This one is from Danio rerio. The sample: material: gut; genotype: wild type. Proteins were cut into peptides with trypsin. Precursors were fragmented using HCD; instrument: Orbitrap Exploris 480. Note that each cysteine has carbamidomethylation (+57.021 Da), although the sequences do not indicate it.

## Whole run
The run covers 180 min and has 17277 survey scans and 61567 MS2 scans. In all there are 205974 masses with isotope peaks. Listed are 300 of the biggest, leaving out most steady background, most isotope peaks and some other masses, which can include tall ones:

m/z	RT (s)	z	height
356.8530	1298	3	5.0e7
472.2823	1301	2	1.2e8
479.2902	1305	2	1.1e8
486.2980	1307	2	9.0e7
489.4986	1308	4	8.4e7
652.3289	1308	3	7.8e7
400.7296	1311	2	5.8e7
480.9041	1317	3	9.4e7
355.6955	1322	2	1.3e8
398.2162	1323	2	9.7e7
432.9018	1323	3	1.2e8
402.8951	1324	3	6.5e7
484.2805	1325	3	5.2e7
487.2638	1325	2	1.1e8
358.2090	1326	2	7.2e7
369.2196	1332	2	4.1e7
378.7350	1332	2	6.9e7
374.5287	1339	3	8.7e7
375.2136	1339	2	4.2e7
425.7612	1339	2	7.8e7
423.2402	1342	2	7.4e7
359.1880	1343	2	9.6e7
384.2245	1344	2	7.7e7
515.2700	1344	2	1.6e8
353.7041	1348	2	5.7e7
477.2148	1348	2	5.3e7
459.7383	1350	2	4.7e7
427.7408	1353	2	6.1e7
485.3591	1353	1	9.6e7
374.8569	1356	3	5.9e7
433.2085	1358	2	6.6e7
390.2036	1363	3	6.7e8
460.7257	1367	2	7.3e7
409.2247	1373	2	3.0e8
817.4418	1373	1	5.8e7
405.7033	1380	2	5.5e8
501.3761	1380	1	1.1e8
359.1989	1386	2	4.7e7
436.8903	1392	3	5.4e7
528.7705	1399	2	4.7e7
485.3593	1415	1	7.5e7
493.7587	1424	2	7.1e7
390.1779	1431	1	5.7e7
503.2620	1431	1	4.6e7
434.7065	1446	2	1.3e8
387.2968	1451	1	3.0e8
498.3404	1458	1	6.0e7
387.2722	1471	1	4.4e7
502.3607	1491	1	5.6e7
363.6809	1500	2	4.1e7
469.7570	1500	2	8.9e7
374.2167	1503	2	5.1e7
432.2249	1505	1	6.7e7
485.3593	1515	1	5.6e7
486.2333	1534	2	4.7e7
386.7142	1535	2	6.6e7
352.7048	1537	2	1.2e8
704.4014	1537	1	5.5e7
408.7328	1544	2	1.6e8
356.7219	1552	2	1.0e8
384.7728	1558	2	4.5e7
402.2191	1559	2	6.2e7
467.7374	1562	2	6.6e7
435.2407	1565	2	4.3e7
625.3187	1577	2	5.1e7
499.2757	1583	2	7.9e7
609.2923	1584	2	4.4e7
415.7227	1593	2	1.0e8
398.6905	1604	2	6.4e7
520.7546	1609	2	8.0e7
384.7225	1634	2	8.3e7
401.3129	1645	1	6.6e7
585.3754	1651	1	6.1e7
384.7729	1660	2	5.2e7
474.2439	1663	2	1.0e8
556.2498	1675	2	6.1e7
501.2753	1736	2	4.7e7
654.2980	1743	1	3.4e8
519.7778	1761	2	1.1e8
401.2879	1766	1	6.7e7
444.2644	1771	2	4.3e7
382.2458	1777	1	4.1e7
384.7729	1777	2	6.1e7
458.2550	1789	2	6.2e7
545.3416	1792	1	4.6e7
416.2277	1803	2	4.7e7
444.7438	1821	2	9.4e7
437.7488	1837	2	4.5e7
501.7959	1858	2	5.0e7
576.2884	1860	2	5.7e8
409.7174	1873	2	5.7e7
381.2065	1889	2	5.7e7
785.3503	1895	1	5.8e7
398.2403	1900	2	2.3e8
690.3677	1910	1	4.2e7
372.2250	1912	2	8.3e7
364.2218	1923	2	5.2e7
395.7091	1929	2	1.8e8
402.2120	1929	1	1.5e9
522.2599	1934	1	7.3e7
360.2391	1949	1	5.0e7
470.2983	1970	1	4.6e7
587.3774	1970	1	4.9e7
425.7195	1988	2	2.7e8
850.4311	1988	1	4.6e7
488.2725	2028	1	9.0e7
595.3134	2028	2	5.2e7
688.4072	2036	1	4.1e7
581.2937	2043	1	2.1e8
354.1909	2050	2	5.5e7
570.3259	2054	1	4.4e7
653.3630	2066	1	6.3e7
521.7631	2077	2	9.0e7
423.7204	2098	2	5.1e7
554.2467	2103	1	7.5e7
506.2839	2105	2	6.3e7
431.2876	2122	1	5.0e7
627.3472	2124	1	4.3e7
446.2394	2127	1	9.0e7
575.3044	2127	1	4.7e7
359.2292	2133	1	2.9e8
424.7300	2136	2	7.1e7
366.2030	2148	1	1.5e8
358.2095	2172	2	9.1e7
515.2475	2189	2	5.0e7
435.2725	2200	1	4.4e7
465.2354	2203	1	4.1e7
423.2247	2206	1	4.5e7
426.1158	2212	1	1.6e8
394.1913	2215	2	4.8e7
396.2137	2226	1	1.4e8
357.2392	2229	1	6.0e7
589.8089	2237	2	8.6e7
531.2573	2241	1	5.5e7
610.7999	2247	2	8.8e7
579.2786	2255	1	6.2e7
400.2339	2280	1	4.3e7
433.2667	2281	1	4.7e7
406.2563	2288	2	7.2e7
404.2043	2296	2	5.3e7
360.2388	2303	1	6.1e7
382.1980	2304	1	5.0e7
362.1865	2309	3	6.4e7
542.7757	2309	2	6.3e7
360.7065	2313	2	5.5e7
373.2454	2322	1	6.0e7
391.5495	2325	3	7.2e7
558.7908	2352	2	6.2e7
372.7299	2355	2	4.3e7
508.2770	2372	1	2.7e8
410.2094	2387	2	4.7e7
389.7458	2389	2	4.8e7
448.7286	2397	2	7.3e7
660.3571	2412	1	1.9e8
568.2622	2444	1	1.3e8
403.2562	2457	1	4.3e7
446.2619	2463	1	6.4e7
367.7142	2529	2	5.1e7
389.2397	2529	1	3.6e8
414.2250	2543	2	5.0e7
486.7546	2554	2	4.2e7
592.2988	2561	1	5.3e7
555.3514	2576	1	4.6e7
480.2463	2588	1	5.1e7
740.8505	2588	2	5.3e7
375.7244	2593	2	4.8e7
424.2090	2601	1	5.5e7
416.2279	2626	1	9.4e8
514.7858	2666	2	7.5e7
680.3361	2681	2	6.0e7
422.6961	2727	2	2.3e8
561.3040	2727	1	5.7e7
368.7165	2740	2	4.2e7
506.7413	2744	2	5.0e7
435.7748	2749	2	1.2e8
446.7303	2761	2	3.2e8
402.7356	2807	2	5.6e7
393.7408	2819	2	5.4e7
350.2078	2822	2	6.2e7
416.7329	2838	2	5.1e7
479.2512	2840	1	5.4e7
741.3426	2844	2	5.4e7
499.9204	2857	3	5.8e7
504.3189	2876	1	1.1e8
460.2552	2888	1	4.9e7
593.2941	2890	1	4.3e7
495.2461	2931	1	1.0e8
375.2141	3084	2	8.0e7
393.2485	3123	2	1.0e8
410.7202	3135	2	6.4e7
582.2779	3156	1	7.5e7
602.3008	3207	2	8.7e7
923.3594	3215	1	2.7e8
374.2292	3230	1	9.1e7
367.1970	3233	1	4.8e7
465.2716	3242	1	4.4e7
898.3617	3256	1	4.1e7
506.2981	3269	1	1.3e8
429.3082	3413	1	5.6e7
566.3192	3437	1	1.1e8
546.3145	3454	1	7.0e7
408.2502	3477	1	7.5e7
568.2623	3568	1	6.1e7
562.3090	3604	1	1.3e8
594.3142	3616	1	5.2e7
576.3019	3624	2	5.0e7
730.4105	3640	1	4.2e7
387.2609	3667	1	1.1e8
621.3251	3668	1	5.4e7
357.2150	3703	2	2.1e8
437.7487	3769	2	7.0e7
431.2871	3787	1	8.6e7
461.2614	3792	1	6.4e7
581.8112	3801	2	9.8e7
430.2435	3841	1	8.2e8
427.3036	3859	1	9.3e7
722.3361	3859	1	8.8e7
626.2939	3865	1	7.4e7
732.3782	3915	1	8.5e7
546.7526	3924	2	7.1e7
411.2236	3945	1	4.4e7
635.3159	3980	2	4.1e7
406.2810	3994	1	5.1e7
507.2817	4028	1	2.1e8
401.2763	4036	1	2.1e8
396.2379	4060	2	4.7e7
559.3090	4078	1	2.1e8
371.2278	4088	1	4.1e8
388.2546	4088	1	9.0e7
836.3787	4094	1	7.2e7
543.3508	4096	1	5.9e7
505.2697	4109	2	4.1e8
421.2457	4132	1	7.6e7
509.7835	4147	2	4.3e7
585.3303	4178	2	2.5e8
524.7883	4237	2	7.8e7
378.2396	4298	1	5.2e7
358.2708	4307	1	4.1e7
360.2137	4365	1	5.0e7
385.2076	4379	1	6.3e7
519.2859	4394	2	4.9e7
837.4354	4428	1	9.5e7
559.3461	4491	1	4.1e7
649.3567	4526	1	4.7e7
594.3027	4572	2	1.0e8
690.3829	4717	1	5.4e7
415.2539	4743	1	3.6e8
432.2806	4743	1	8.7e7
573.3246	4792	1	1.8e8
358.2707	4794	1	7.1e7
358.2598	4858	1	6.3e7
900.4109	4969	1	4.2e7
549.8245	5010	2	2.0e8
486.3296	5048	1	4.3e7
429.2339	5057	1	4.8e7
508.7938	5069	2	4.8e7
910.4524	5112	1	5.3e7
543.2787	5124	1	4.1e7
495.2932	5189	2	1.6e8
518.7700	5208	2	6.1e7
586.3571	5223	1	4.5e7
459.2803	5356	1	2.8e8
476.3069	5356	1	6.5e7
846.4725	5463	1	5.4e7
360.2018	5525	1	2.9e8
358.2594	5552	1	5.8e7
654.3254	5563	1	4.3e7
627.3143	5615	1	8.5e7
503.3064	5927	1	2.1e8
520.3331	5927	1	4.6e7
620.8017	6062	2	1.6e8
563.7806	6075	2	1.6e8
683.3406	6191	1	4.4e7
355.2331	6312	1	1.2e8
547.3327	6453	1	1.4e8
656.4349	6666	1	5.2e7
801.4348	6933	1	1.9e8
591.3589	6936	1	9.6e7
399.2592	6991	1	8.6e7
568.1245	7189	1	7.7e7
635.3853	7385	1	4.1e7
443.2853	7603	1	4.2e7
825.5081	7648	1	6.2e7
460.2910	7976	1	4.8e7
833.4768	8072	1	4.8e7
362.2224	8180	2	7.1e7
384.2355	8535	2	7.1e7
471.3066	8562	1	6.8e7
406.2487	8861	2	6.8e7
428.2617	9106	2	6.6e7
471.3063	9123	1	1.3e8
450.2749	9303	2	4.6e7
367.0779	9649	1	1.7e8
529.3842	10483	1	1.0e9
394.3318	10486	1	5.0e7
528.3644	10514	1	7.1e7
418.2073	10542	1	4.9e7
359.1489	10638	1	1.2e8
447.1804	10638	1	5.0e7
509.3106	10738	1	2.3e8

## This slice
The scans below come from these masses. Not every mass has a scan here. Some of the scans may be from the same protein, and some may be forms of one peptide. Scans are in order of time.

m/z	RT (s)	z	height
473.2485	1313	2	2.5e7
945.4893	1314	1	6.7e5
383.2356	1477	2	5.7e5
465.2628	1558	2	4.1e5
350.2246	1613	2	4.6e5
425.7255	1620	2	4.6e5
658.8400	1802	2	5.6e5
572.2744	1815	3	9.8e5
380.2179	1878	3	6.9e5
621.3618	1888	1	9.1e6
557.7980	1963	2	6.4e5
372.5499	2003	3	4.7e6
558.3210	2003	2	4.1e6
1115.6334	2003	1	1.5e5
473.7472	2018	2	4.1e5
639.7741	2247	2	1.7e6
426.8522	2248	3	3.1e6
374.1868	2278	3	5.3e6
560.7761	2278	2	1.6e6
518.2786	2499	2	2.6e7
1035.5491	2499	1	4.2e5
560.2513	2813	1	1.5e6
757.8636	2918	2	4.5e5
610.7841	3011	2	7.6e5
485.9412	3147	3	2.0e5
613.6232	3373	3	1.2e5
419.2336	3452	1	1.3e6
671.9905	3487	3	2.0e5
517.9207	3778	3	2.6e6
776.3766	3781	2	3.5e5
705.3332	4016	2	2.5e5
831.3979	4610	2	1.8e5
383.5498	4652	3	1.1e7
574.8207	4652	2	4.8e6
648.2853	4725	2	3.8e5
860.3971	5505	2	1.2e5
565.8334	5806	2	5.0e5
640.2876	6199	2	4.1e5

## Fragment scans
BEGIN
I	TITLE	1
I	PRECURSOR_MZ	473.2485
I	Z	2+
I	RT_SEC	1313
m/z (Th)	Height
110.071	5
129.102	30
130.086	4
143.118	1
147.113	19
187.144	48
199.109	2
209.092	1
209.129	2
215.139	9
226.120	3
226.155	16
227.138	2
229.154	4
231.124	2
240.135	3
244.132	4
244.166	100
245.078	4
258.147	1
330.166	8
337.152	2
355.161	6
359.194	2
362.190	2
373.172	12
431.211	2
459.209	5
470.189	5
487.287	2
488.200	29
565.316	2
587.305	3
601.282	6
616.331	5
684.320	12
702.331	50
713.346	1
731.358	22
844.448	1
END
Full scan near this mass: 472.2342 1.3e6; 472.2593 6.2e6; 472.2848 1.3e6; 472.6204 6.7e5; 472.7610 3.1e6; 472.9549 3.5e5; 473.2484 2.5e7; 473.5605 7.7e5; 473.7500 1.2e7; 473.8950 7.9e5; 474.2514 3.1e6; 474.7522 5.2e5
Leading candidate: TLDEKDPK
Match confidence: near certain, 99%
Fragment assignments: y(1) at 147.113, y(2) at 244.166, y(3) at 359.194, y(4) at 487.287, y(5) at 616.331, y(6) at 731.358, y(7) at 844.448, b(2) at 215.139, b(3) at 330.166, b(4) at 459.209, b(5) at 587.305, b(6) at 702.331, y(1)-H2O at 129.102, y(1)-NH3 at 130.086, y(2)-H2O at 226.155, y(2)-NH3 at 227.138, y(6)-H2O at 713.346, b(6)-H2O at 684.320, a(2) at 187.144, a(4) at 431.211, int(EK-H2O) at 240.135, int(DE) at 245.078, int(EK) at 258.147, int(DEK-H2O) at 355.161, int(DEK) at 373.172, int(DEKD) at 488.200

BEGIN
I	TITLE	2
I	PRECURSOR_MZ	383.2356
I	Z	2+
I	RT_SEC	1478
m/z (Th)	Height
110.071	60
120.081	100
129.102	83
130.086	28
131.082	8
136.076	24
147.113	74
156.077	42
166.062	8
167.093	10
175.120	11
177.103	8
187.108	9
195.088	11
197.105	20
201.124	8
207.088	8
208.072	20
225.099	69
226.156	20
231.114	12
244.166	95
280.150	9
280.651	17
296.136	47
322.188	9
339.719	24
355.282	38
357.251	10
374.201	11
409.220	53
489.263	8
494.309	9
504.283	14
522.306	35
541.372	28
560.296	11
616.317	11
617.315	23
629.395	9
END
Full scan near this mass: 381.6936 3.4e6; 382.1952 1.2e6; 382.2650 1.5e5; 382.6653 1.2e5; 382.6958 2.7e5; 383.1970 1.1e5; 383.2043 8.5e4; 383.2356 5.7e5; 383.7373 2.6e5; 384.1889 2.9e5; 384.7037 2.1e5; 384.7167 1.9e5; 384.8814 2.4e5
Leading candidate: SHAILPK
Match confidence: likely, 75%
Runners-up: other (long shot, 25%)
Fragment assignments: y(1) at 147.113, y(2) at 244.166, y(3) at 357.251, y(5) at 541.372, y(6)^2 at 339.719, b(2) at 225.099, b(3) at 296.136, b(4) at 409.220, b(5) at 522.306, y(1)-H2O at 129.102, y(1)-NH3 at 130.086, y(2)-H2O at 226.156, b(2)-H2O at 207.088, a(2) at 197.105, a(5) at 494.309, int(HAI) at 322.188, Imm-H at 110.071

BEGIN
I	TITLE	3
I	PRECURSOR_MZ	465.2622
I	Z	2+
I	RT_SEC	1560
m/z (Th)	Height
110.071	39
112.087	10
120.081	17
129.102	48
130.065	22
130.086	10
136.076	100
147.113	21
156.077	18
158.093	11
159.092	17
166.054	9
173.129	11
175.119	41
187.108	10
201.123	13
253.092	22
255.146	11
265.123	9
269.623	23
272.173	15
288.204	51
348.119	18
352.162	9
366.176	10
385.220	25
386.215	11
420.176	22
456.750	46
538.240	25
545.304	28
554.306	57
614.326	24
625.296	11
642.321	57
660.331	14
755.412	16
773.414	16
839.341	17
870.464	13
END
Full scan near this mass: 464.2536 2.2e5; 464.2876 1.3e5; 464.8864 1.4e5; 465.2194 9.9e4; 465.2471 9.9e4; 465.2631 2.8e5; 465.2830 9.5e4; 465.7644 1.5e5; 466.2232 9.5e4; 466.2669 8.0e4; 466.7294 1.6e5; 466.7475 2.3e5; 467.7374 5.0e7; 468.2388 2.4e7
Leading candidate: RLDQELR
Match confidence: near certain, 98%
Fragment assignments: y(1) at 175.119, y(2) at 288.204, y(4) at 545.304, y(5) at 660.331, y(6) at 773.414, b(3) at 385.220, b(5) at 642.321, b(6) at 755.412, y(1)-NH3 at 158.093, b(5)-NH3 at 625.296, a(5) at 614.326, parent-NH3^2 at 456.750, Imm-R-NH3 at 112.087

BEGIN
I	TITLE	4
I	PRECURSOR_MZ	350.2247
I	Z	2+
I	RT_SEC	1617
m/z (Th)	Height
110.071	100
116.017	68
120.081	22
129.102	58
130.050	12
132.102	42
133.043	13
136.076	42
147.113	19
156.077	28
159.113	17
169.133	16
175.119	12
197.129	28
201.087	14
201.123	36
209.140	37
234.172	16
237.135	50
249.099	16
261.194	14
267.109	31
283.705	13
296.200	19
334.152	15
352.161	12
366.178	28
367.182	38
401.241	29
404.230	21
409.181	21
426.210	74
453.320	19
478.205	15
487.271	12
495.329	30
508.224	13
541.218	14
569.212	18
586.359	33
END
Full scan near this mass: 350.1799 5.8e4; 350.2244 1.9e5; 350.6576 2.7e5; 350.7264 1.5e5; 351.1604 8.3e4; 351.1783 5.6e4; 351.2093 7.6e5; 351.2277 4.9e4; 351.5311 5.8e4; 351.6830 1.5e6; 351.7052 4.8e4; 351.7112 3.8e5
Leading candidate: none found

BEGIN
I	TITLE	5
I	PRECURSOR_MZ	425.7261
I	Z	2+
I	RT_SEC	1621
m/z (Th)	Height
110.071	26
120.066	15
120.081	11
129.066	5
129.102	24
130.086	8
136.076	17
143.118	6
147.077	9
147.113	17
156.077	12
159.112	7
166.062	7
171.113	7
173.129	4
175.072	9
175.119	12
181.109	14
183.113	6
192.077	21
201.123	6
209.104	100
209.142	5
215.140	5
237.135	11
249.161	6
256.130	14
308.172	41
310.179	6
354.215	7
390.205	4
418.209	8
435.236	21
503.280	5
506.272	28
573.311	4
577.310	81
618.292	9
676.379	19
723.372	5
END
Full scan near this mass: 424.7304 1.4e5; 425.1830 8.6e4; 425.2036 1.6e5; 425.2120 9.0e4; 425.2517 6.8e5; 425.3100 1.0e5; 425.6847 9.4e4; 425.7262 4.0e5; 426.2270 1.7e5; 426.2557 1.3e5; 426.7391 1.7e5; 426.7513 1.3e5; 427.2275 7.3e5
Leading candidate: SSVAAPYR
Match confidence: near certain, 99%
Fragment assignments: y(1) at 175.119, y(3) at 435.236, y(4) at 506.272, y(5) at 577.310, y(6) at 676.379, b(2) at 175.072, y(3)-NH3 at 418.209, b(3)-H2O at 256.130, a(2) at 147.077, Imm-Y at 136.076

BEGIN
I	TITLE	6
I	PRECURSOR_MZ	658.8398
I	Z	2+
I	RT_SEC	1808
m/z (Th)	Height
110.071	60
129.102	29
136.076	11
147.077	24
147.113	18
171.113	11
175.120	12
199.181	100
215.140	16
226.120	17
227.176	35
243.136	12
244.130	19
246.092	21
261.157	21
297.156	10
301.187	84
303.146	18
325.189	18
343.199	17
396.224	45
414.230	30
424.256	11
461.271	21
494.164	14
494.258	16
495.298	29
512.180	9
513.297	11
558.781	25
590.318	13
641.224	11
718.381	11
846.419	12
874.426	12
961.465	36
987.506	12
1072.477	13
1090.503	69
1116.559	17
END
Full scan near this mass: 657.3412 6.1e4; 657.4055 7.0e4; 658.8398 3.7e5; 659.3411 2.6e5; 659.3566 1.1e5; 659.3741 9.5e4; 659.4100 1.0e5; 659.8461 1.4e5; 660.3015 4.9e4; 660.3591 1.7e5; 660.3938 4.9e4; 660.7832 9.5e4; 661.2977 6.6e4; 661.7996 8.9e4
Leading candidate: IIEDQQESINK
Match confidence: near certain, 99%
Fragment assignments: y(1) at 147.113, y(2) at 261.157, y(4) at 461.271, y(5) at 590.318, y(6) at 718.381, y(8) at 961.465, y(9) at 1090.503, b(2) at 227.176, y(1)-H2O at 129.102, y(2)-NH3 at 244.130, y(9)-H2O at 1072.477, a(2) at 199.181

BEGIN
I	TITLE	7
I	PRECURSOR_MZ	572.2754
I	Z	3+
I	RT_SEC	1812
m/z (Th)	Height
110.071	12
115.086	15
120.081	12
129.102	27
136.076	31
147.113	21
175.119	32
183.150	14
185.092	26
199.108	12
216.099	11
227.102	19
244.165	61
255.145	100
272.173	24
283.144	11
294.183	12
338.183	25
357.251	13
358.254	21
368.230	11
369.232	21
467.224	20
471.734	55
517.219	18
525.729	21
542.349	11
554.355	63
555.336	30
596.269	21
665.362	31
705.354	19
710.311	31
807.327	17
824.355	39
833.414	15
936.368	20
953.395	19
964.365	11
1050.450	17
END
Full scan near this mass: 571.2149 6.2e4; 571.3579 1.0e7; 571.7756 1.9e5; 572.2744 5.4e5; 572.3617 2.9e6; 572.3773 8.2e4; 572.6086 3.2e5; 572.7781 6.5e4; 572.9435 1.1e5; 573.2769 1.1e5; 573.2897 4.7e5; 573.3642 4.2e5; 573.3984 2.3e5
Leading candidate: DPNKPLPENNEEYR
Match confidence: near certain, 99%
Fragment assignments: y(1) at 175.119, y(2) at 338.183, y(3) at 467.224, y(4) at 596.269, y(5) at 710.311, y(6) at 824.355, y(7) at 953.395, y(8) at 1050.450, y(8)^2 at 525.729, b(6) at 665.362, y(6)-NH3 at 807.327, y(7)-NH3 at 936.368, y(8)-NH3^2 at 517.219, a(2) at 185.092, Imm-Y at 136.076

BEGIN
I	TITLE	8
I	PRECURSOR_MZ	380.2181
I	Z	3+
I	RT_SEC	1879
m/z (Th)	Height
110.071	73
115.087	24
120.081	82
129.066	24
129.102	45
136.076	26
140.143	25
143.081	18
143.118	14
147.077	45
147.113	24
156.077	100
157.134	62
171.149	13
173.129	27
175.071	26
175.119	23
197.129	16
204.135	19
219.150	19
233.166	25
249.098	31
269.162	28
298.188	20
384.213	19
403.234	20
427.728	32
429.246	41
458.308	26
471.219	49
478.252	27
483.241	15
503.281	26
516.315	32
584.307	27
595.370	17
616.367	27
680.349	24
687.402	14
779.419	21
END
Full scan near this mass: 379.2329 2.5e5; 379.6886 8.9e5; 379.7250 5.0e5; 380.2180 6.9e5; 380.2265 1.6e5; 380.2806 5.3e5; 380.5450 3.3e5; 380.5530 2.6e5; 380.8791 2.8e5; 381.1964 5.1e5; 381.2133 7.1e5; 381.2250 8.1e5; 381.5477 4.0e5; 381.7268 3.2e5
Leading candidate: LFVVNHPQGK
Match confidence: very likely, 85%
Runners-up: other (long shot, 15%)
Fragment assignments: y(1) at 147.113, y(2) at 204.135, y(4) at 429.246, y(6) at 680.349, y(7) at 779.419, y(1)-H2O at 129.102, a(2) at 233.166, Imm-H at 110.071, Imm-F at 120.081

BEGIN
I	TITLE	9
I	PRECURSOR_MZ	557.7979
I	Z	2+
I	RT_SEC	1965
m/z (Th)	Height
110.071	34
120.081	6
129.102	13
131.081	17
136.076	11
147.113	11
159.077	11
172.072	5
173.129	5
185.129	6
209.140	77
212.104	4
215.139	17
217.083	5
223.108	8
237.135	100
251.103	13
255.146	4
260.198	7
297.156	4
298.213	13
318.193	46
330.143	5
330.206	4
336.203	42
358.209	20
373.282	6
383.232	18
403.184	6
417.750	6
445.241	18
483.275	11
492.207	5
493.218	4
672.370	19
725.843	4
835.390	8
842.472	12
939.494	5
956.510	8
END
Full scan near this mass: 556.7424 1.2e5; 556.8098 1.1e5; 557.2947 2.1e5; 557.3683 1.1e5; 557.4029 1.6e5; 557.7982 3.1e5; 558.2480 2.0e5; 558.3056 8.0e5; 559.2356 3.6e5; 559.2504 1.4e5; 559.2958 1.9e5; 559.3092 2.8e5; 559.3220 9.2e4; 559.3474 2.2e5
Leading candidate: SANGINISPNK
Match confidence: near certain, 99%
Fragment assignments: y(1) at 147.113, y(3) at 358.209, y(4) at 445.241, y(6) at 672.370, y(8) at 842.472, y(9) at 956.510, b(2) at 159.077, b(4) at 330.143, y(1)-H2O at 129.102, y(9)-NH3 at 939.494, a(2) at 131.081

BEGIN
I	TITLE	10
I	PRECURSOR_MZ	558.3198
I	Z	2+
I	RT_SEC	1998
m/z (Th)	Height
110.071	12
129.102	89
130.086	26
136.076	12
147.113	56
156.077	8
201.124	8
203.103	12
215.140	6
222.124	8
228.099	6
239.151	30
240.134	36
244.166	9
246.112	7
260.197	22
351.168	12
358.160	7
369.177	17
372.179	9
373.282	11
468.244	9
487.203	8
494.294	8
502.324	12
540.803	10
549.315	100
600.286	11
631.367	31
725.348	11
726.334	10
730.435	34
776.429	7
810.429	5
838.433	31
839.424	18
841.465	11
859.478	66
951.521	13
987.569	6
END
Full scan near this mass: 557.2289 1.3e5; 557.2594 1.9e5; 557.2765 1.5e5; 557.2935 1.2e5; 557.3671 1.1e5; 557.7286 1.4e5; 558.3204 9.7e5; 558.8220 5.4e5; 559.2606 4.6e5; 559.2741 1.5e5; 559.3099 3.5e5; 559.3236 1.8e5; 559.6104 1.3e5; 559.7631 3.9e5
Leading candidate: QKEVEELIK
Match confidence: near certain, 99%
Fragment assignments: y(1) at 147.113, y(2) at 260.197, y(3) at 373.282, y(4) at 502.324, y(5) at 631.367, y(6) at 730.435, y(7) at 859.478, y(8) at 987.569, y(8)^2 at 494.294, b(6)^2 at 372.179, y(1)-H2O at 129.102, y(1)-NH3 at 130.086, y(7)-H2O at 841.465, b(2)-H2O at 239.151, b(2)-NH3 at 240.134, b(3)-NH3 at 369.177, b(4)-NH3 at 468.244, b(6)-H2O at 725.348, b(6)-NH3 at 726.334, b(7)-H2O at 838.433, b(8)-H2O at 951.521, parent-H2O^2 at 549.315, int(EVE) at 358.160, int(EVEE) at 487.203

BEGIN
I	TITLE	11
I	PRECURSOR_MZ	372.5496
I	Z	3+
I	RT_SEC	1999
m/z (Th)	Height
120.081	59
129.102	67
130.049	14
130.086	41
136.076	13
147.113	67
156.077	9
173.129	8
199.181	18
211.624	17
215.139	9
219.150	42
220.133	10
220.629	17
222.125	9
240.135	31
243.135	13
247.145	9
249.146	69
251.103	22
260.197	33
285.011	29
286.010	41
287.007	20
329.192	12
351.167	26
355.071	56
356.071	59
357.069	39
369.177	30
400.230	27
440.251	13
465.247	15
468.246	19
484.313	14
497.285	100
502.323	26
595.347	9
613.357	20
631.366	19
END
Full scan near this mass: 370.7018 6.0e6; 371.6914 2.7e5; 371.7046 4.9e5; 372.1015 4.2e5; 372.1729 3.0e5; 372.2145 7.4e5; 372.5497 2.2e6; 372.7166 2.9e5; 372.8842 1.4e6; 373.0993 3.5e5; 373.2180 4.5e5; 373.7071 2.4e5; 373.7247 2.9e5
The same neutral mass as scan 10, at another charge and at about the same time. Shared peaks include scan 10's y(1), y(2), y(4) and y(5).
Leading candidate: QKEVEELIK
Match confidence: near certain, 99%
Fragment assignments: y(1) at 147.113, y(2) at 260.197, y(4) at 502.323, y(5) at 631.366, y(1)-H2O at 129.102, y(1)-NH3 at 130.086, y(4)-H2O at 484.313, y(5)-H2O at 613.357, b(2)-NH3 at 240.135, b(2)-H2O^2 at 120.081, b(3)-NH3 at 369.177, b(4)-NH3 at 468.246

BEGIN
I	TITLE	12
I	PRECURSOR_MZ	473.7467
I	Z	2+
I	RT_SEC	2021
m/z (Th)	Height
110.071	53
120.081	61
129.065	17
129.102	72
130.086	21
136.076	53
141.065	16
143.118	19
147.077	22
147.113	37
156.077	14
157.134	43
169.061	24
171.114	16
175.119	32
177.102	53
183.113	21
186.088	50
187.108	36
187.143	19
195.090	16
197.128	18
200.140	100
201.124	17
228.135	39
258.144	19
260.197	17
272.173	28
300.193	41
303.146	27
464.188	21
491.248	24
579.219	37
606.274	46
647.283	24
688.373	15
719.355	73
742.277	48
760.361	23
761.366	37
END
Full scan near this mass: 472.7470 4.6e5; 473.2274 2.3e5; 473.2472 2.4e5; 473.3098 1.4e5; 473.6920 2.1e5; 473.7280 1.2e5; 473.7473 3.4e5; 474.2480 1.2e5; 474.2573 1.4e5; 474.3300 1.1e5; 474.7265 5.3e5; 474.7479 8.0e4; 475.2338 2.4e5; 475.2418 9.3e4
Leading candidate: NLLDSEQK
Match confidence: near certain, 99%
Fragment assignments: y(1) at 147.113, y(4) at 491.248, y(5) at 606.274, y(6) at 719.355, b(2) at 228.135, y(1)-H2O at 129.102, y(1)-NH3 at 130.086, y(2)-NH3 at 258.144, a(2) at 200.140

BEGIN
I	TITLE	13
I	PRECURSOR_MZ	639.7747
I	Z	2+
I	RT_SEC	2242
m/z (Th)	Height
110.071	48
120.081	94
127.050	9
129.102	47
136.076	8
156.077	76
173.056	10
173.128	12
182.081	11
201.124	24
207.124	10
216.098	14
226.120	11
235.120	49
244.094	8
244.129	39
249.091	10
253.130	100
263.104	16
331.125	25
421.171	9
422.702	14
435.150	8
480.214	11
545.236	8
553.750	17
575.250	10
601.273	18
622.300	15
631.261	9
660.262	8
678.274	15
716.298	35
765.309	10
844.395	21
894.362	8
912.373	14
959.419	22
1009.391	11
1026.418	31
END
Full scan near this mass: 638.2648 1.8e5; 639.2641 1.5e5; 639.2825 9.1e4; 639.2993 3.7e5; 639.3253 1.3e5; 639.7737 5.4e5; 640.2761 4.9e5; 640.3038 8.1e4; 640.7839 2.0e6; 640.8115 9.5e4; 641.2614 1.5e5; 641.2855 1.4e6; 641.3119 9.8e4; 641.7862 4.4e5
Leading candidate: GDFDKDSFNPH
Match confidence: near certain, 99%
Fragment assignments: y(1) at 156.077, y(2) at 253.130, y(5) at 601.273, y(6) at 716.298, y(7) at 844.395, y(7)^2 at 422.702, y(8) at 959.419, y(8)^2 at 480.214, y(9)^2 at 553.750, b(2) at 173.056, b(4) at 435.150, b(6) at 678.274, b(7) at 765.309, b(8) at 912.373, b(9) at 1026.418, y(2)-H2O at 235.120, b(5)-H2O at 545.236, b(6)-H2O at 660.262, b(6)-NH3^2 at 331.125, b(8)-H2O at 894.362, b(9)-NH3 at 1009.391, parent-NH3^2 at 631.261, int(DK) at 244.129, int(DF) at 263.104, Imm-H at 110.071, Imm-F at 120.081

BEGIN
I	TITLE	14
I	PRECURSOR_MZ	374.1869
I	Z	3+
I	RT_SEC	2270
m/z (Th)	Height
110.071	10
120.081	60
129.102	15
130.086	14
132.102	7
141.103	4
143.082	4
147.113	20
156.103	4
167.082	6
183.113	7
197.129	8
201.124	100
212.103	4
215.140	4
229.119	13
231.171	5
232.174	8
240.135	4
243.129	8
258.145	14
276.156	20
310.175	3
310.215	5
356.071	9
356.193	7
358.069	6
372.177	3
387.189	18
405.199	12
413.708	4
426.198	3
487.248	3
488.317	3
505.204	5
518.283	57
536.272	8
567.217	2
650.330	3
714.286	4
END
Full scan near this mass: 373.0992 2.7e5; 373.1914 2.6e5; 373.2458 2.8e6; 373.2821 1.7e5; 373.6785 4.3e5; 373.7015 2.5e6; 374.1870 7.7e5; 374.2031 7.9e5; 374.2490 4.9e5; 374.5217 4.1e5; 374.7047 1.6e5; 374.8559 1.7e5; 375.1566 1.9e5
Leading candidate: FFDHENALK
Match confidence: very likely, 85%
Runners-up: other (long shot, 15%)
Fragment assignments: y(1) at 147.113, y(6)^2 at 356.193, y(7)^2 at 413.708, y(8)^2 at 487.248, y(1)-H2O at 129.102, y(1)-NH3 at 130.086, y(7)-NH3^2 at 405.199, Imm-H at 110.071, Imm-F at 120.081

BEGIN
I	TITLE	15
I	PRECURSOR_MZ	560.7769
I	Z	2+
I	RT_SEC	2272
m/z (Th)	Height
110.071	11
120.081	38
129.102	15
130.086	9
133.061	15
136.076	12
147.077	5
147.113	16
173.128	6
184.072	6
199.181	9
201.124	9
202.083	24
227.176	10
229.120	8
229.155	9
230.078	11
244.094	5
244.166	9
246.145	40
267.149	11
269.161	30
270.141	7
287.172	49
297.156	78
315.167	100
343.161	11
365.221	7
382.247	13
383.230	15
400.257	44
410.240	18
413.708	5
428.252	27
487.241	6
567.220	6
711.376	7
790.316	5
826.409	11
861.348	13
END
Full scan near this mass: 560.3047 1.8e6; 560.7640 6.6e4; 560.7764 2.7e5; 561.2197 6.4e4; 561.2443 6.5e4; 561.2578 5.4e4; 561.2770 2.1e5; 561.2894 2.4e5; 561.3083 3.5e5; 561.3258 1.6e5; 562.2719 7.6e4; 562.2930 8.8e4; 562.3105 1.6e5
The same neutral mass as scan 14, in a different charge state and at about the same time. Shared peaks include scan 14's y(1), y(7)^2 and y(8)^2.
Leading candidate: FFDHENALK
Match confidence: near certain, 99%
Fragment assignments: y(1) at 147.113, y(6) at 711.376, y(7) at 826.409, y(7)^2 at 413.708, y(8)^2 at 487.241, b(6) at 790.316, b(7) at 861.348, y(1)-H2O at 129.102, y(1)-NH3 at 130.086, y(4)-NH3 at 428.252, a(2) at 267.149, Imm-H at 110.071, Imm-F at 120.081

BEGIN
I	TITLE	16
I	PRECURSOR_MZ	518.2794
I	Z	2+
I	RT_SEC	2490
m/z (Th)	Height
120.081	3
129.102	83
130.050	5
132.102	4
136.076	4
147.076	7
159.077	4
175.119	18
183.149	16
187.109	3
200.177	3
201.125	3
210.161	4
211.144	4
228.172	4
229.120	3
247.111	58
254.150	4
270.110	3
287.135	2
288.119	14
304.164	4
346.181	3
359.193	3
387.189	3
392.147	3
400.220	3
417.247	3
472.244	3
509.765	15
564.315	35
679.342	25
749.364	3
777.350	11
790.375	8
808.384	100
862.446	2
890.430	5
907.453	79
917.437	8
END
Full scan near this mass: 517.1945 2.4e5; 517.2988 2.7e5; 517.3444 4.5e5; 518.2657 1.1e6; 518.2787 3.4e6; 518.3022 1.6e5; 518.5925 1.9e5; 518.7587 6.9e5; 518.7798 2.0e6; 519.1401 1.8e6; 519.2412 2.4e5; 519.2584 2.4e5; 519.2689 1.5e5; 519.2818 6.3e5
Leading candidate: KVEDFLER
Match confidence: near certain, 99%
Fragment assignments: y(1) at 175.119, y(2) at 304.164, y(3) at 417.247, y(4) at 564.315, y(5) at 679.342, y(6) at 808.384, y(7) at 907.453, b(2) at 228.172, b(4) at 472.244, y(2)-NH3 at 287.135, y(3)-NH3 at 400.220, y(6)-H2O at 790.375, y(7)-NH3 at 890.430, b(2)-H2O at 210.161, b(2)-NH3 at 211.144, a(2) at 200.177, parent-NH3^2 at 509.765, int(VE-CO) at 201.125, int(VE) at 229.120, int(EDF) at 392.147, Imm-F at 120.081

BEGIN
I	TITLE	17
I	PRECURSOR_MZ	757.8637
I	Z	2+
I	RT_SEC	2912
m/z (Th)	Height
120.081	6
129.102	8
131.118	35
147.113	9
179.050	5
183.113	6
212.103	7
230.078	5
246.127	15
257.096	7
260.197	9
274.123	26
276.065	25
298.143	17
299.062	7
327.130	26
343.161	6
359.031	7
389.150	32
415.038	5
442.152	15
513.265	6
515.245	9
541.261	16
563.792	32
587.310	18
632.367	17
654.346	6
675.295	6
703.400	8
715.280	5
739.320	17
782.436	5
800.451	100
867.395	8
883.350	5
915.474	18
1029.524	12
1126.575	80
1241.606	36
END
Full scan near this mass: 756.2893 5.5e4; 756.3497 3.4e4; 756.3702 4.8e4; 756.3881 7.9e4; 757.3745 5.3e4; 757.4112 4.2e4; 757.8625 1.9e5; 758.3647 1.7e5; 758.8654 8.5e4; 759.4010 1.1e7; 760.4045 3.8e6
Leading candidate: LCDPNDPAGSEVIK
Match confidence: near certain, 99%
Fragment assignments: y(1) at 147.113, y(2) at 260.197, y(6) at 632.367, y(7) at 703.400, y(8) at 800.451, y(9) at 915.474, y(10) at 1029.524, y(11) at 1126.575, y(11)^2 at 563.792, y(12) at 1241.606, b(2) at 274.123, b(3) at 389.150, y(1)-H2O at 129.102, y(8)-H2O at 782.436, a(2) at 246.127, int(PN) at 212.103, int(ND) at 230.078, int(CD) at 276.065, int(DPN) at 327.130, int(PAGSEV) at 541.261

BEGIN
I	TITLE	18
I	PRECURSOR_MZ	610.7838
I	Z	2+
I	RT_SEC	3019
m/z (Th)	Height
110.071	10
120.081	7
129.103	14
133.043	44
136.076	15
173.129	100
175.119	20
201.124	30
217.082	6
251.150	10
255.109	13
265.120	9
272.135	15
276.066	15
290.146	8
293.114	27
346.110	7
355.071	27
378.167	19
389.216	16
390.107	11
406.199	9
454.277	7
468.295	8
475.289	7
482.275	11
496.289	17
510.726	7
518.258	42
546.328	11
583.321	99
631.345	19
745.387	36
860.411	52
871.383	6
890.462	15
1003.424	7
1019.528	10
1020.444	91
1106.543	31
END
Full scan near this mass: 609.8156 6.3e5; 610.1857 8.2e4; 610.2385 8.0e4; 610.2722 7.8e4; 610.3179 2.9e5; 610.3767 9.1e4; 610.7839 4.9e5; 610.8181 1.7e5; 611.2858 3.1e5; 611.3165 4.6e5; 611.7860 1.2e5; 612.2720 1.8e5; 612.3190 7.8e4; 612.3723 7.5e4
Leading candidate: SLCDNIEVDR
Match confidence: near certain, 99%
Fragment assignments: y(1) at 175.119, y(2) at 290.146, y(3) at 389.216, y(4) at 518.258, y(5) at 631.345, y(6) at 745.387, y(7) at 860.411, y(8) at 1020.444, y(8)^2 at 510.726, b(2) at 201.124, y(2)-H2O at 272.135, y(8)-NH3 at 1003.424, a(2) at 173.129, int(CD) at 276.066, int(CDN) at 390.107, Imm-C(cam) at 133.043

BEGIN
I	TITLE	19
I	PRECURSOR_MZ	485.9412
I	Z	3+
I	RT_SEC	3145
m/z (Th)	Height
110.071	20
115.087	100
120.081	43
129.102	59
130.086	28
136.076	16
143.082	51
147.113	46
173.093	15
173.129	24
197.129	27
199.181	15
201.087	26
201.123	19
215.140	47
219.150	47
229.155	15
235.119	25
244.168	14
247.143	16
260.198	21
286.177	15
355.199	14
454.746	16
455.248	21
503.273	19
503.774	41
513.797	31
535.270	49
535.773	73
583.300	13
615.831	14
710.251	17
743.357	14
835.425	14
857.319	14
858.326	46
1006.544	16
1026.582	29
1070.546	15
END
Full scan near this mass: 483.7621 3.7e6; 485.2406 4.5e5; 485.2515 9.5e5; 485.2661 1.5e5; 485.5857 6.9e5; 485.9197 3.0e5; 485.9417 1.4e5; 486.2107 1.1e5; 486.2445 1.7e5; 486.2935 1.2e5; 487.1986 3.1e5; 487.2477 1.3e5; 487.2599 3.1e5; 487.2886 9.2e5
Leading candidate: LSGTAPTDLKDLPK
Match confidence: very likely, 90%
Fragment assignments: y(1) at 147.113, y(2) at 244.168, y(9) at 1026.582, y(9)^2 at 513.797, b(2) at 201.123, b(8) at 743.357, y(1)-H2O at 129.102, y(1)-NH3 at 130.086, y(4)-NH3 at 455.248, a(2) at 173.129

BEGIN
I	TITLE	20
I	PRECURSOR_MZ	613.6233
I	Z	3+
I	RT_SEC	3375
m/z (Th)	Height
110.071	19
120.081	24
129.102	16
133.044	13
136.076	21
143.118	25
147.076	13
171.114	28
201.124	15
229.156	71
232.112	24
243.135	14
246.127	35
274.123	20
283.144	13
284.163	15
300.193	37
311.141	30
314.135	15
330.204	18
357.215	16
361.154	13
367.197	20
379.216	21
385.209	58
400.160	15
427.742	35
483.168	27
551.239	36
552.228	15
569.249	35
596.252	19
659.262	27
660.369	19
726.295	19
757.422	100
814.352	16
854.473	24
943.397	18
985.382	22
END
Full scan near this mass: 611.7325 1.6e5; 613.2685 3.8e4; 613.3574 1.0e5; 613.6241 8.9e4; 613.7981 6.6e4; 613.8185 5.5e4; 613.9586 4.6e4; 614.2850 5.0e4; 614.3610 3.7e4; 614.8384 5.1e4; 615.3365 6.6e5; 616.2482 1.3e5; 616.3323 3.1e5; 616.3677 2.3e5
Leading candidate: CVFHDPNDPPGSEVIR
Match confidence: very likely, 85%
Runners-up: other (long shot, 15%)
Fragment assignments: y(6) at 660.369, y(7) at 757.422, y(7)^2 at 379.216, y(8) at 854.473, y(8)^2 at 427.742, b(5) at 659.262, b(8) at 985.382, a(1) at 133.044, a(2) at 232.112, int(FHD) at 400.160, Imm-H at 110.071, Imm-F at 120.081

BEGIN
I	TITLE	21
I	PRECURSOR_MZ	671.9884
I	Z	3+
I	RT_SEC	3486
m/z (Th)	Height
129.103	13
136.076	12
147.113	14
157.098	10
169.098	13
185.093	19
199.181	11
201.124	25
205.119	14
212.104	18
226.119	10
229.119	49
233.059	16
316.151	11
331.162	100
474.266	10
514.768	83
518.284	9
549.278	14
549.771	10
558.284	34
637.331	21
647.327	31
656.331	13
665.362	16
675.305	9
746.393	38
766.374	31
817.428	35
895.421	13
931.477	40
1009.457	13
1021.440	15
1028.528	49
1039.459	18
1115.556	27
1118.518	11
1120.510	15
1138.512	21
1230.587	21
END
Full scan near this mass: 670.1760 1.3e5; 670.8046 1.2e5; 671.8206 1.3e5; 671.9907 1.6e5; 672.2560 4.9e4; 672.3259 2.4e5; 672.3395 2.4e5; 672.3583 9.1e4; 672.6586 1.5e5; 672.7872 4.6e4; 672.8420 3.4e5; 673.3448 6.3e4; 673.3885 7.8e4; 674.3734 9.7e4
Against scan 7, this peptide measures about 299.14 Da heavier. The peaks in common include that scan's b(6). Moved by the same mass: scan 7's y(1) to 474.266 (y(4) here), y(2) to 637.331 (y(5) here), y(3) to 766.374 (y(6) here), y(4) to 895.421 (y(7) here), y(5) to 1009.457 (y(8) here).
Leading candidate: DPNKPLPENNEEYRDAL
Match confidence: very likely, 90%
Fragment assignments: y(4) at 474.266, y(5) at 637.331, y(6) at 766.374, y(7) at 895.421, y(8) at 1009.457, y(11)^2 at 675.305, b(6) at 665.362, b(11)-H2O at 1230.587, a(2) at 185.093, Imm-Y at 136.076

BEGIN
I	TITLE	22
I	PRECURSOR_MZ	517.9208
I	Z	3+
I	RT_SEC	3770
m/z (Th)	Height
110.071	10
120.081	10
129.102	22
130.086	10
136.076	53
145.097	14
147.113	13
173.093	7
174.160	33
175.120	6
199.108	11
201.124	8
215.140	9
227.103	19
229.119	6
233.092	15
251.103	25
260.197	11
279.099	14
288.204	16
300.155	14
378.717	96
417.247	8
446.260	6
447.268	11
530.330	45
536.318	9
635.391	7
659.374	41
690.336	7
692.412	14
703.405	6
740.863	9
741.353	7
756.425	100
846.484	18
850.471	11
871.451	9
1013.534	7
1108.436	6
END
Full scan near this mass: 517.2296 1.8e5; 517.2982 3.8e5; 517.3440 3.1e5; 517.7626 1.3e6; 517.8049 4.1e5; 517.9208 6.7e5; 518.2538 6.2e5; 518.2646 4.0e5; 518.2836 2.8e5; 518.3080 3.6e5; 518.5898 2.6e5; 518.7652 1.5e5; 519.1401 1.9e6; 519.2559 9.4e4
Leading candidate: ATNDHYFTNDILK
Match confidence: near certain, 98%
Fragment assignments: y(1) at 147.113, y(2) at 260.197, y(6) at 703.405, y(7) at 850.471, y(8) at 1013.534, y(11)^2 at 690.336, y(12)^2 at 740.863, b(2) at 173.093, y(1)-H2O at 129.102, y(1)-NH3 at 130.086, a(2) at 145.097, Imm-H at 110.071, Imm-F at 120.081, Imm-Y at 136.076

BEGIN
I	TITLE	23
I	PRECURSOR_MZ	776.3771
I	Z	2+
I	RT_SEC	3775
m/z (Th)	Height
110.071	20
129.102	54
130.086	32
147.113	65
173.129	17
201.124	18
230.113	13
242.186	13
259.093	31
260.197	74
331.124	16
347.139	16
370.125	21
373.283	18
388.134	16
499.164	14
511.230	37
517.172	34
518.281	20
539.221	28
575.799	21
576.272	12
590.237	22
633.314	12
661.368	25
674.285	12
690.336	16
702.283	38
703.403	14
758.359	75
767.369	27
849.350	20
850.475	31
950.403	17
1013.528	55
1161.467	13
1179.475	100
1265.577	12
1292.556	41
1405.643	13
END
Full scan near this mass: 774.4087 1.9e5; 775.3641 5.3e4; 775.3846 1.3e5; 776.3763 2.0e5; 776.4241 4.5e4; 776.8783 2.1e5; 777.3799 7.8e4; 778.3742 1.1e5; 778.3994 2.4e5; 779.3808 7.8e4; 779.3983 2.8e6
The same neutral mass as scan 22, at another charge and at about the same time. Recurring here: scan 22's y(1), y(2), y(6), y(7), y(8) and y(11)^2.
Leading candidate: ATNDHYFTNDILK
Match confidence: near certain, 99%
Fragment assignments: y(1) at 147.113, y(2) at 260.197, y(3) at 373.283, y(6) at 703.403, y(7) at 850.475, y(8) at 1013.528, y(9)^2 at 575.799, y(10)^2 at 633.314, y(11)^2 at 690.336, b(5) at 539.221, b(6) at 702.283, b(7) at 849.350, b(8) at 950.403, b(10) at 1179.475, b(10)^2 at 590.237, b(11) at 1292.556, b(12) at 1405.643, y(1)-H2O at 129.102, y(1)-NH3 at 130.086, y(2)-H2O at 242.186, b(10)-H2O at 1161.467, a(5) at 511.230, parent-H2O^2 at 767.369, int(TND) at 331.124, Imm-H at 110.071

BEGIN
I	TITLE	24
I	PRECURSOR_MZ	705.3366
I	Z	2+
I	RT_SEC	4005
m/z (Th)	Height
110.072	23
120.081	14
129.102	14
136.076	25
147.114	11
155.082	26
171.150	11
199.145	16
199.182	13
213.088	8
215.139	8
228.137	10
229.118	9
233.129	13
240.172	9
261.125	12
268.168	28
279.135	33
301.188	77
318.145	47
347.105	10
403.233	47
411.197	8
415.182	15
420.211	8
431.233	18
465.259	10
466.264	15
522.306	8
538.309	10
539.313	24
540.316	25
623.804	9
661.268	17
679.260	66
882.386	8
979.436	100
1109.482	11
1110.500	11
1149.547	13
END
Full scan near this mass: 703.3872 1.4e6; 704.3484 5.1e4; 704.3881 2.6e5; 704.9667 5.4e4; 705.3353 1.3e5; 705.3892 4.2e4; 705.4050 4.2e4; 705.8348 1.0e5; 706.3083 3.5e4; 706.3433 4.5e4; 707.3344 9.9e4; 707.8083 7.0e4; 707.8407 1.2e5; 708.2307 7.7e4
Leading candidate: YPGLPSYSEDPGK
Match confidence: near certain, 99%
Fragment assignments: y(1) at 147.114, y(3) at 301.188, y(8) at 882.386, y(9) at 979.436, y(11) at 1149.547, y(12)^2 at 623.804, b(2) at 261.125, b(3) at 318.145, b(4) at 431.233, b(10) at 1109.482, y(1)-H2O at 129.102, a(2) at 233.129, a(4) at 403.233, int(PG) at 155.082, int(DP) at 213.088, int(PGL) at 268.168, int(PSYSED) at 679.260, Imm-Y at 136.076

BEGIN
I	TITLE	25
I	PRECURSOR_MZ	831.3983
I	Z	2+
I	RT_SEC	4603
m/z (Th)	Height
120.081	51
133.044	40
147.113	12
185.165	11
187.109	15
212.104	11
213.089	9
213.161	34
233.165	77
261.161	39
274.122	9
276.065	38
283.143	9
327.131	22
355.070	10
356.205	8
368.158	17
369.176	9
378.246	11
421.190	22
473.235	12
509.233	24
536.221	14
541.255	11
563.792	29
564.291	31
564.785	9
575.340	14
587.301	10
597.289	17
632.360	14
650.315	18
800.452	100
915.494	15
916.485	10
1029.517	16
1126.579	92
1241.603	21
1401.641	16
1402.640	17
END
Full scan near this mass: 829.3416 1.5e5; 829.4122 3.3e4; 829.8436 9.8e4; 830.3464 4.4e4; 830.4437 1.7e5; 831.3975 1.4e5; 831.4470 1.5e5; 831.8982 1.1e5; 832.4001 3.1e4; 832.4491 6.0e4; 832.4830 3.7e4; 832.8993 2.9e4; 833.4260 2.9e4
Against scan 17, this peptide measures about 147.07 Da heavier. Recurring here: scan 17's y(1), y(6), y(8), y(9), y(10), y(11), y(11)^2 and y(12). Shifted by that mass: scan 17's b(2) to 421.190 (b(3) here), b(3) to 536.221 (b(4) here).
Leading candidate: FLCDPNDPAGSEVIK
Match confidence: near certain, 99%
Fragment assignments: y(1) at 147.113, y(5) at 575.340, y(6) at 632.360, y(8) at 800.452, y(9) at 915.494, y(10) at 1029.517, y(11) at 1126.579, y(11)^2 at 563.792, y(12) at 1241.603, y(13) at 1401.641, b(2) at 261.161, b(3) at 421.190, b(4) at 536.221, a(2) at 233.165, int(VI-CO) at 185.165, int(PN) at 212.104, int(DP) at 213.089, int(VI) at 213.161, int(LC) at 274.122, int(CD) at 276.065, int(DPN) at 327.131, Imm-F at 120.081, Imm-C(cam) at 133.044, y(11)^2 M+1 at 564.291, y(13) M+1 at 1402.640

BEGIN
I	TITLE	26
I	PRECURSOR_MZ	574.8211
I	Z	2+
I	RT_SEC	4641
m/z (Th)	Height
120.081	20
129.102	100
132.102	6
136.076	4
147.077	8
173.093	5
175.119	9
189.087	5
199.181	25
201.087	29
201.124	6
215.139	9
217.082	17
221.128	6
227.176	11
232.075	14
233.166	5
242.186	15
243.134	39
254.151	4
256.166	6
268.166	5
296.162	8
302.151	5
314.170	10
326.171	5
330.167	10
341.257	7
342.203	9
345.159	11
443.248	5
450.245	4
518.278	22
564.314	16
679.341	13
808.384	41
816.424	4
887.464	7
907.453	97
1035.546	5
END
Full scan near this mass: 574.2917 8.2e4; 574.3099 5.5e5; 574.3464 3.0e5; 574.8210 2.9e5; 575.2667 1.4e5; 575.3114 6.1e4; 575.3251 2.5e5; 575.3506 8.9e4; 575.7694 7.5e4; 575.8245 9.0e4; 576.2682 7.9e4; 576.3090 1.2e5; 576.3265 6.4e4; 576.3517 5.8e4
Relative to scan 16, the neutral mass is about 113.08 Da heavier. Recurring here: scan 16's y(1), y(4), y(5), y(6) and y(7). Shifted by that mass: scan 16's b(2) to 341.257 (b(3) here).
Leading candidate: LKVEDFLER
Match confidence: near certain, 99%
Fragment assignments: y(1) at 175.119, y(4) at 564.314, y(5) at 679.341, y(6) at 808.384, y(7) at 907.453, y(8) at 1035.546, y(8)^2 at 518.278, b(2) at 242.186, b(3) at 341.257, Imm-F at 120.081

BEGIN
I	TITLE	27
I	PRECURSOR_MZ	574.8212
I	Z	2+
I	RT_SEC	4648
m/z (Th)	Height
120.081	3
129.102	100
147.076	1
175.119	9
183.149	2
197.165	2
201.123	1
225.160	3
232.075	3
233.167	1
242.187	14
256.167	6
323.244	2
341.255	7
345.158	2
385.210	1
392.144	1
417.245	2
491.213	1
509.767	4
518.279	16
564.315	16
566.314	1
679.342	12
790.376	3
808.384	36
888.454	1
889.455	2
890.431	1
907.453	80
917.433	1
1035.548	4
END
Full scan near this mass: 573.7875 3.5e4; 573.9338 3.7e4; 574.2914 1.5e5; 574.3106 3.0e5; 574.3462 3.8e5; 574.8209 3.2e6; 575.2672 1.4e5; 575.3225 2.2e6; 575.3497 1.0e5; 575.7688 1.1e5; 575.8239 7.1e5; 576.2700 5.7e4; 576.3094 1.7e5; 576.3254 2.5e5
Same precursor as scan 26 and at about the same time. Recurring here: scan 26's b(3), y(1), y(4), y(5), y(6), y(7), y(8) and y(8)^2.
Leading candidate: LKVEDFLER
Match confidence: near certain, 99%
Fragment assignments: y(1) at 175.119, y(3) at 417.245, y(4) at 564.315, y(5) at 679.342, y(6) at 808.384, y(7) at 907.453, y(8) at 1035.548, y(8)^2 at 518.279, b(2) at 242.187, b(3) at 341.255, y(6)-H2O at 790.376, y(7)-NH3 at 890.431, y(8)-NH3^2 at 509.767, b(2)-NH3 at 225.160, b(3)-H2O at 323.244, int(EDF) at 392.144, int(VEDF) at 491.213, Imm-F at 120.081

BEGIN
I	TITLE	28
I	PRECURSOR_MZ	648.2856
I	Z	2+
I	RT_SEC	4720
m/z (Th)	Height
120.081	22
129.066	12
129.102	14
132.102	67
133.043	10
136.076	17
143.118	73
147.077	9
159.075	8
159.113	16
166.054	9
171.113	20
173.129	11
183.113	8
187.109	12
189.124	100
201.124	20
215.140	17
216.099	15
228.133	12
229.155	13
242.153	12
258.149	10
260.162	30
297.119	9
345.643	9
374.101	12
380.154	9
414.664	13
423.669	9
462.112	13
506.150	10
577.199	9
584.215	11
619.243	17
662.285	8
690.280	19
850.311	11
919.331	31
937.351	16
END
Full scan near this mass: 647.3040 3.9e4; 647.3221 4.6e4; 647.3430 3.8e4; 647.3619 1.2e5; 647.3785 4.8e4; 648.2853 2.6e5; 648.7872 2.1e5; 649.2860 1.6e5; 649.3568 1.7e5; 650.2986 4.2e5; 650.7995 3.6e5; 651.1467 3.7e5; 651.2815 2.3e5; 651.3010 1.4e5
Leading candidate: LNEDM[Oxidation]ACSVAGI
Match confidence: near certain, 99%
Fragment assignments: y(1) at 132.102, y(2) at 189.124, y(3) at 260.162, b(2) at 228.133, b(5) at 619.243, b(6) at 690.280, b(7) at 850.311, b(8) at 937.351, y(2)-H2O at 171.113, y(3)-H2O at 242.153, b(8)-H2O at 919.331, a(6) at 662.285, int(AG) at 129.066, int(SV-CO) at 159.113, int(SV) at 187.109, Imm-C(cam) at 133.043

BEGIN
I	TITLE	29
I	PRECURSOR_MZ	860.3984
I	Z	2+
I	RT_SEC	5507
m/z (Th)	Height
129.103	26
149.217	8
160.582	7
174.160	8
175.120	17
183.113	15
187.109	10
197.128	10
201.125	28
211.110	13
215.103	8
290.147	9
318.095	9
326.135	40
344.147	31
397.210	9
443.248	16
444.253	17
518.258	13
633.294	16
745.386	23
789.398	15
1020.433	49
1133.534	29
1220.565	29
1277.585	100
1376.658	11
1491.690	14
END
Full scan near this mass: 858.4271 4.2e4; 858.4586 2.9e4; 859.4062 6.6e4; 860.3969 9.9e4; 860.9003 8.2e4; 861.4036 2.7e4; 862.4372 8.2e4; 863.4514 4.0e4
Compared with scan 18, the neutral mass is about 499.23 Da heavier. Shared peaks include scan 18's y(1), y(2), y(4) and y(6).
Leading candidate: EVDVGSLCDNIEVDR
Match confidence: near certain, 99%
Fragment assignments: y(1) at 175.120, y(2) at 290.147, y(4) at 518.258, y(6) at 745.386, y(9) at 1133.534, y(10) at 1220.565, y(11) at 1277.585, y(12) at 1376.658, y(13) at 1491.690, b(3) at 344.147, b(2)-H2O at 211.110, b(3)-H2O at 326.135, a(2) at 201.125, int(VD-CO) at 187.109, int(VD) at 215.103

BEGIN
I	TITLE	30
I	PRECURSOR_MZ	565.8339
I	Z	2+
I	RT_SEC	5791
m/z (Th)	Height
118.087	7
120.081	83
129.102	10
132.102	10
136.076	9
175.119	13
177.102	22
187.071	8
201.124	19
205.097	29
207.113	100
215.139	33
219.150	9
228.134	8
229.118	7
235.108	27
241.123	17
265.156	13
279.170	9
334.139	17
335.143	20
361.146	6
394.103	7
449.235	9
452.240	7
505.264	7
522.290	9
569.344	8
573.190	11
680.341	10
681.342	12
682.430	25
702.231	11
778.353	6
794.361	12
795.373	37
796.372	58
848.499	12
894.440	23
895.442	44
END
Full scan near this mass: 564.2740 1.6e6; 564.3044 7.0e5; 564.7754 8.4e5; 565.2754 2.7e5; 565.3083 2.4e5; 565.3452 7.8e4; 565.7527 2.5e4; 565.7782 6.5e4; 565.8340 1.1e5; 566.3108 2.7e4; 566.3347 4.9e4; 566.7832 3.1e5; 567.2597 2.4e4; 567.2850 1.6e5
Leading candidate: KQVVNIPSFV
Match confidence: likely, 80%
Runners-up: other (long shot, 20%)
Fragment assignments: y(1) at 118.087, y(2) at 265.156, b(5) at 569.344, b(6) at 682.430, b(8)-H2O at 848.499, Imm-F at 120.081

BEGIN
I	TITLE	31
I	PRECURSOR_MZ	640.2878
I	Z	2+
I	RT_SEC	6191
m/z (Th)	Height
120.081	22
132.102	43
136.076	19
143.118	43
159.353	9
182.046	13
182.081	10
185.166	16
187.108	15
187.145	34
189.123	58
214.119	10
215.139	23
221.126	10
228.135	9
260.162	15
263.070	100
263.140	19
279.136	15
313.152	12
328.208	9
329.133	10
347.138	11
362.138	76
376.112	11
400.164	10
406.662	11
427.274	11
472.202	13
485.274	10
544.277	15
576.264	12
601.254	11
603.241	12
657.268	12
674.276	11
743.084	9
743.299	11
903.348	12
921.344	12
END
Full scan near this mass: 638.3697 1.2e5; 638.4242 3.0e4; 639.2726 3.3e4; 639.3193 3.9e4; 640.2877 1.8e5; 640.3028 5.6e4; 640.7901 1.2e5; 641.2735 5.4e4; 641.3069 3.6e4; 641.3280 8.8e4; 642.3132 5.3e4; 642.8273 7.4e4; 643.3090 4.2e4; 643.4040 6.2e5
Relative to scan 28, the neutral mass is about 16.00 Da lighter. The peaks in common include scan 28's b(2), y(1), y(2) and y(3). Shifted by that mass: scan 28's b(5) to 603.241, b(6) to 674.276, b(8) to 921.344.
Leading candidate: LNEDMACSVAGI
Match confidence: near certain, 99%
Fragment assignments: y(1) at 132.102, y(2) at 189.123, y(3) at 260.162, b(2) at 228.135, b(4) at 472.202, b(5) at 603.241, b(6) at 674.276, b(8) at 921.344, b(8)-H2O at 903.348, int(CSV) at 347.138

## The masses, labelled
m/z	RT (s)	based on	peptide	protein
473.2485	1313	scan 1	TLDEKDPK	rps9
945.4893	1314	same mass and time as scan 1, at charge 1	TLDEKDPK	rps9
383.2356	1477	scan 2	SHAILPK (uncertain)	-
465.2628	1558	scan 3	RLDQELR	rps9
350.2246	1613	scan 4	unknown	-
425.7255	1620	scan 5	SSVAAPYR	pon3.1
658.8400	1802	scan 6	IIEDQQESINK	ssb
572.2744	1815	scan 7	DPNKPLPENNEEYR	ssb
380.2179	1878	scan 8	LFVVNHPQGK	pon3.1
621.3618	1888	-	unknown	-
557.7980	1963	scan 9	SANGINISPNK	pon3.1
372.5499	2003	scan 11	QKEVEELIK	psma4
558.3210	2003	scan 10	QKEVEELIK	psma4
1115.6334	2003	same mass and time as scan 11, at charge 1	QKEVEELIK	psma4
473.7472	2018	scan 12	NLLDSEQK	a variant or close relative of pon3.1
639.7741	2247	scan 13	GDFDKDSFNPH	pon3.1
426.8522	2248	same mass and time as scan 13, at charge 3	GDFDKDSFNPH	pon3.1
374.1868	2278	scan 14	FFDHENALK	pon3.1
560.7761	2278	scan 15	FFDHENALK	pon3.1
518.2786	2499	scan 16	KVEDFLER	rps9
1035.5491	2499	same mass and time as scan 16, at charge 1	KVEDFLER	rps9
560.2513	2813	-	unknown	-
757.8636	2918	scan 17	LCDPNDPAGSEVIK	pon3.1
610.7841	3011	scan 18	SLCDNIEVDR	pon3.1
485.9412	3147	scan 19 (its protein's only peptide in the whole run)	LSGTAPTDLKDLPK	twf1b (rests on one peptide)
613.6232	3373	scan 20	CVFHDPNDPPGSEVIR	a variant or close relative of pon3.1
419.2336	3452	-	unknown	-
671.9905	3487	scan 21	DPNKPLPENNEEYRDAL	ssb
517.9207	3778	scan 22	ATNDHYFTNDILK	pon3.1
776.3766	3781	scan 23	ATNDHYFTNDILK	pon3.1
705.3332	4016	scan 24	YPGLPSYSEDPGK	pon3.1
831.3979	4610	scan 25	FLCDPNDPAGSEVIK	pon3.1
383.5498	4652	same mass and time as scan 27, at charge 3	LKVEDFLER	rps9
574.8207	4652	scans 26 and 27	LKVEDFLER	rps9
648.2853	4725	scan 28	LNEDM[Oxidation]ACSVAGI	psma4
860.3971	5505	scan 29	EVDVGSLCDNIEVDR	pon3.1
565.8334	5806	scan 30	KQVVNIPSFV (uncertain)	rps9, if the peptide is right
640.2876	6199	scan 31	LNEDMACSVAGI	psma4

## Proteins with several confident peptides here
- Scans 1, 3, 16, 26 and 27: 4 peptides of Small ribosomal subunit protein uS4 (rps9, Q6P5M3). These scans cover residues 24-30, 62-69 and 100-108 of its 194 residues. Scan 30 may belong here too.
- Scans 5, 8, 9, 12, 13, 14, 15, 17, 18, 20, 22, 23, 24, 25 and 29: 13 peptides of Paraoxonase (pon3.1, E7FFZ8) or of its close relatives.
- Scans 6, 7 and 21: 3 peptides of Lupus La protein isoform X1 (ssb, A0AC58JQB7). These scans cover residues 173-189 and 400-410 of its 485 residues.
- Scans 10, 11, 28 and 31: 2 peptides of Proteasome subunit alpha type (psma4, Q7ZV77). These scans cover residues 68-79 and 230-238 of its 261 residues.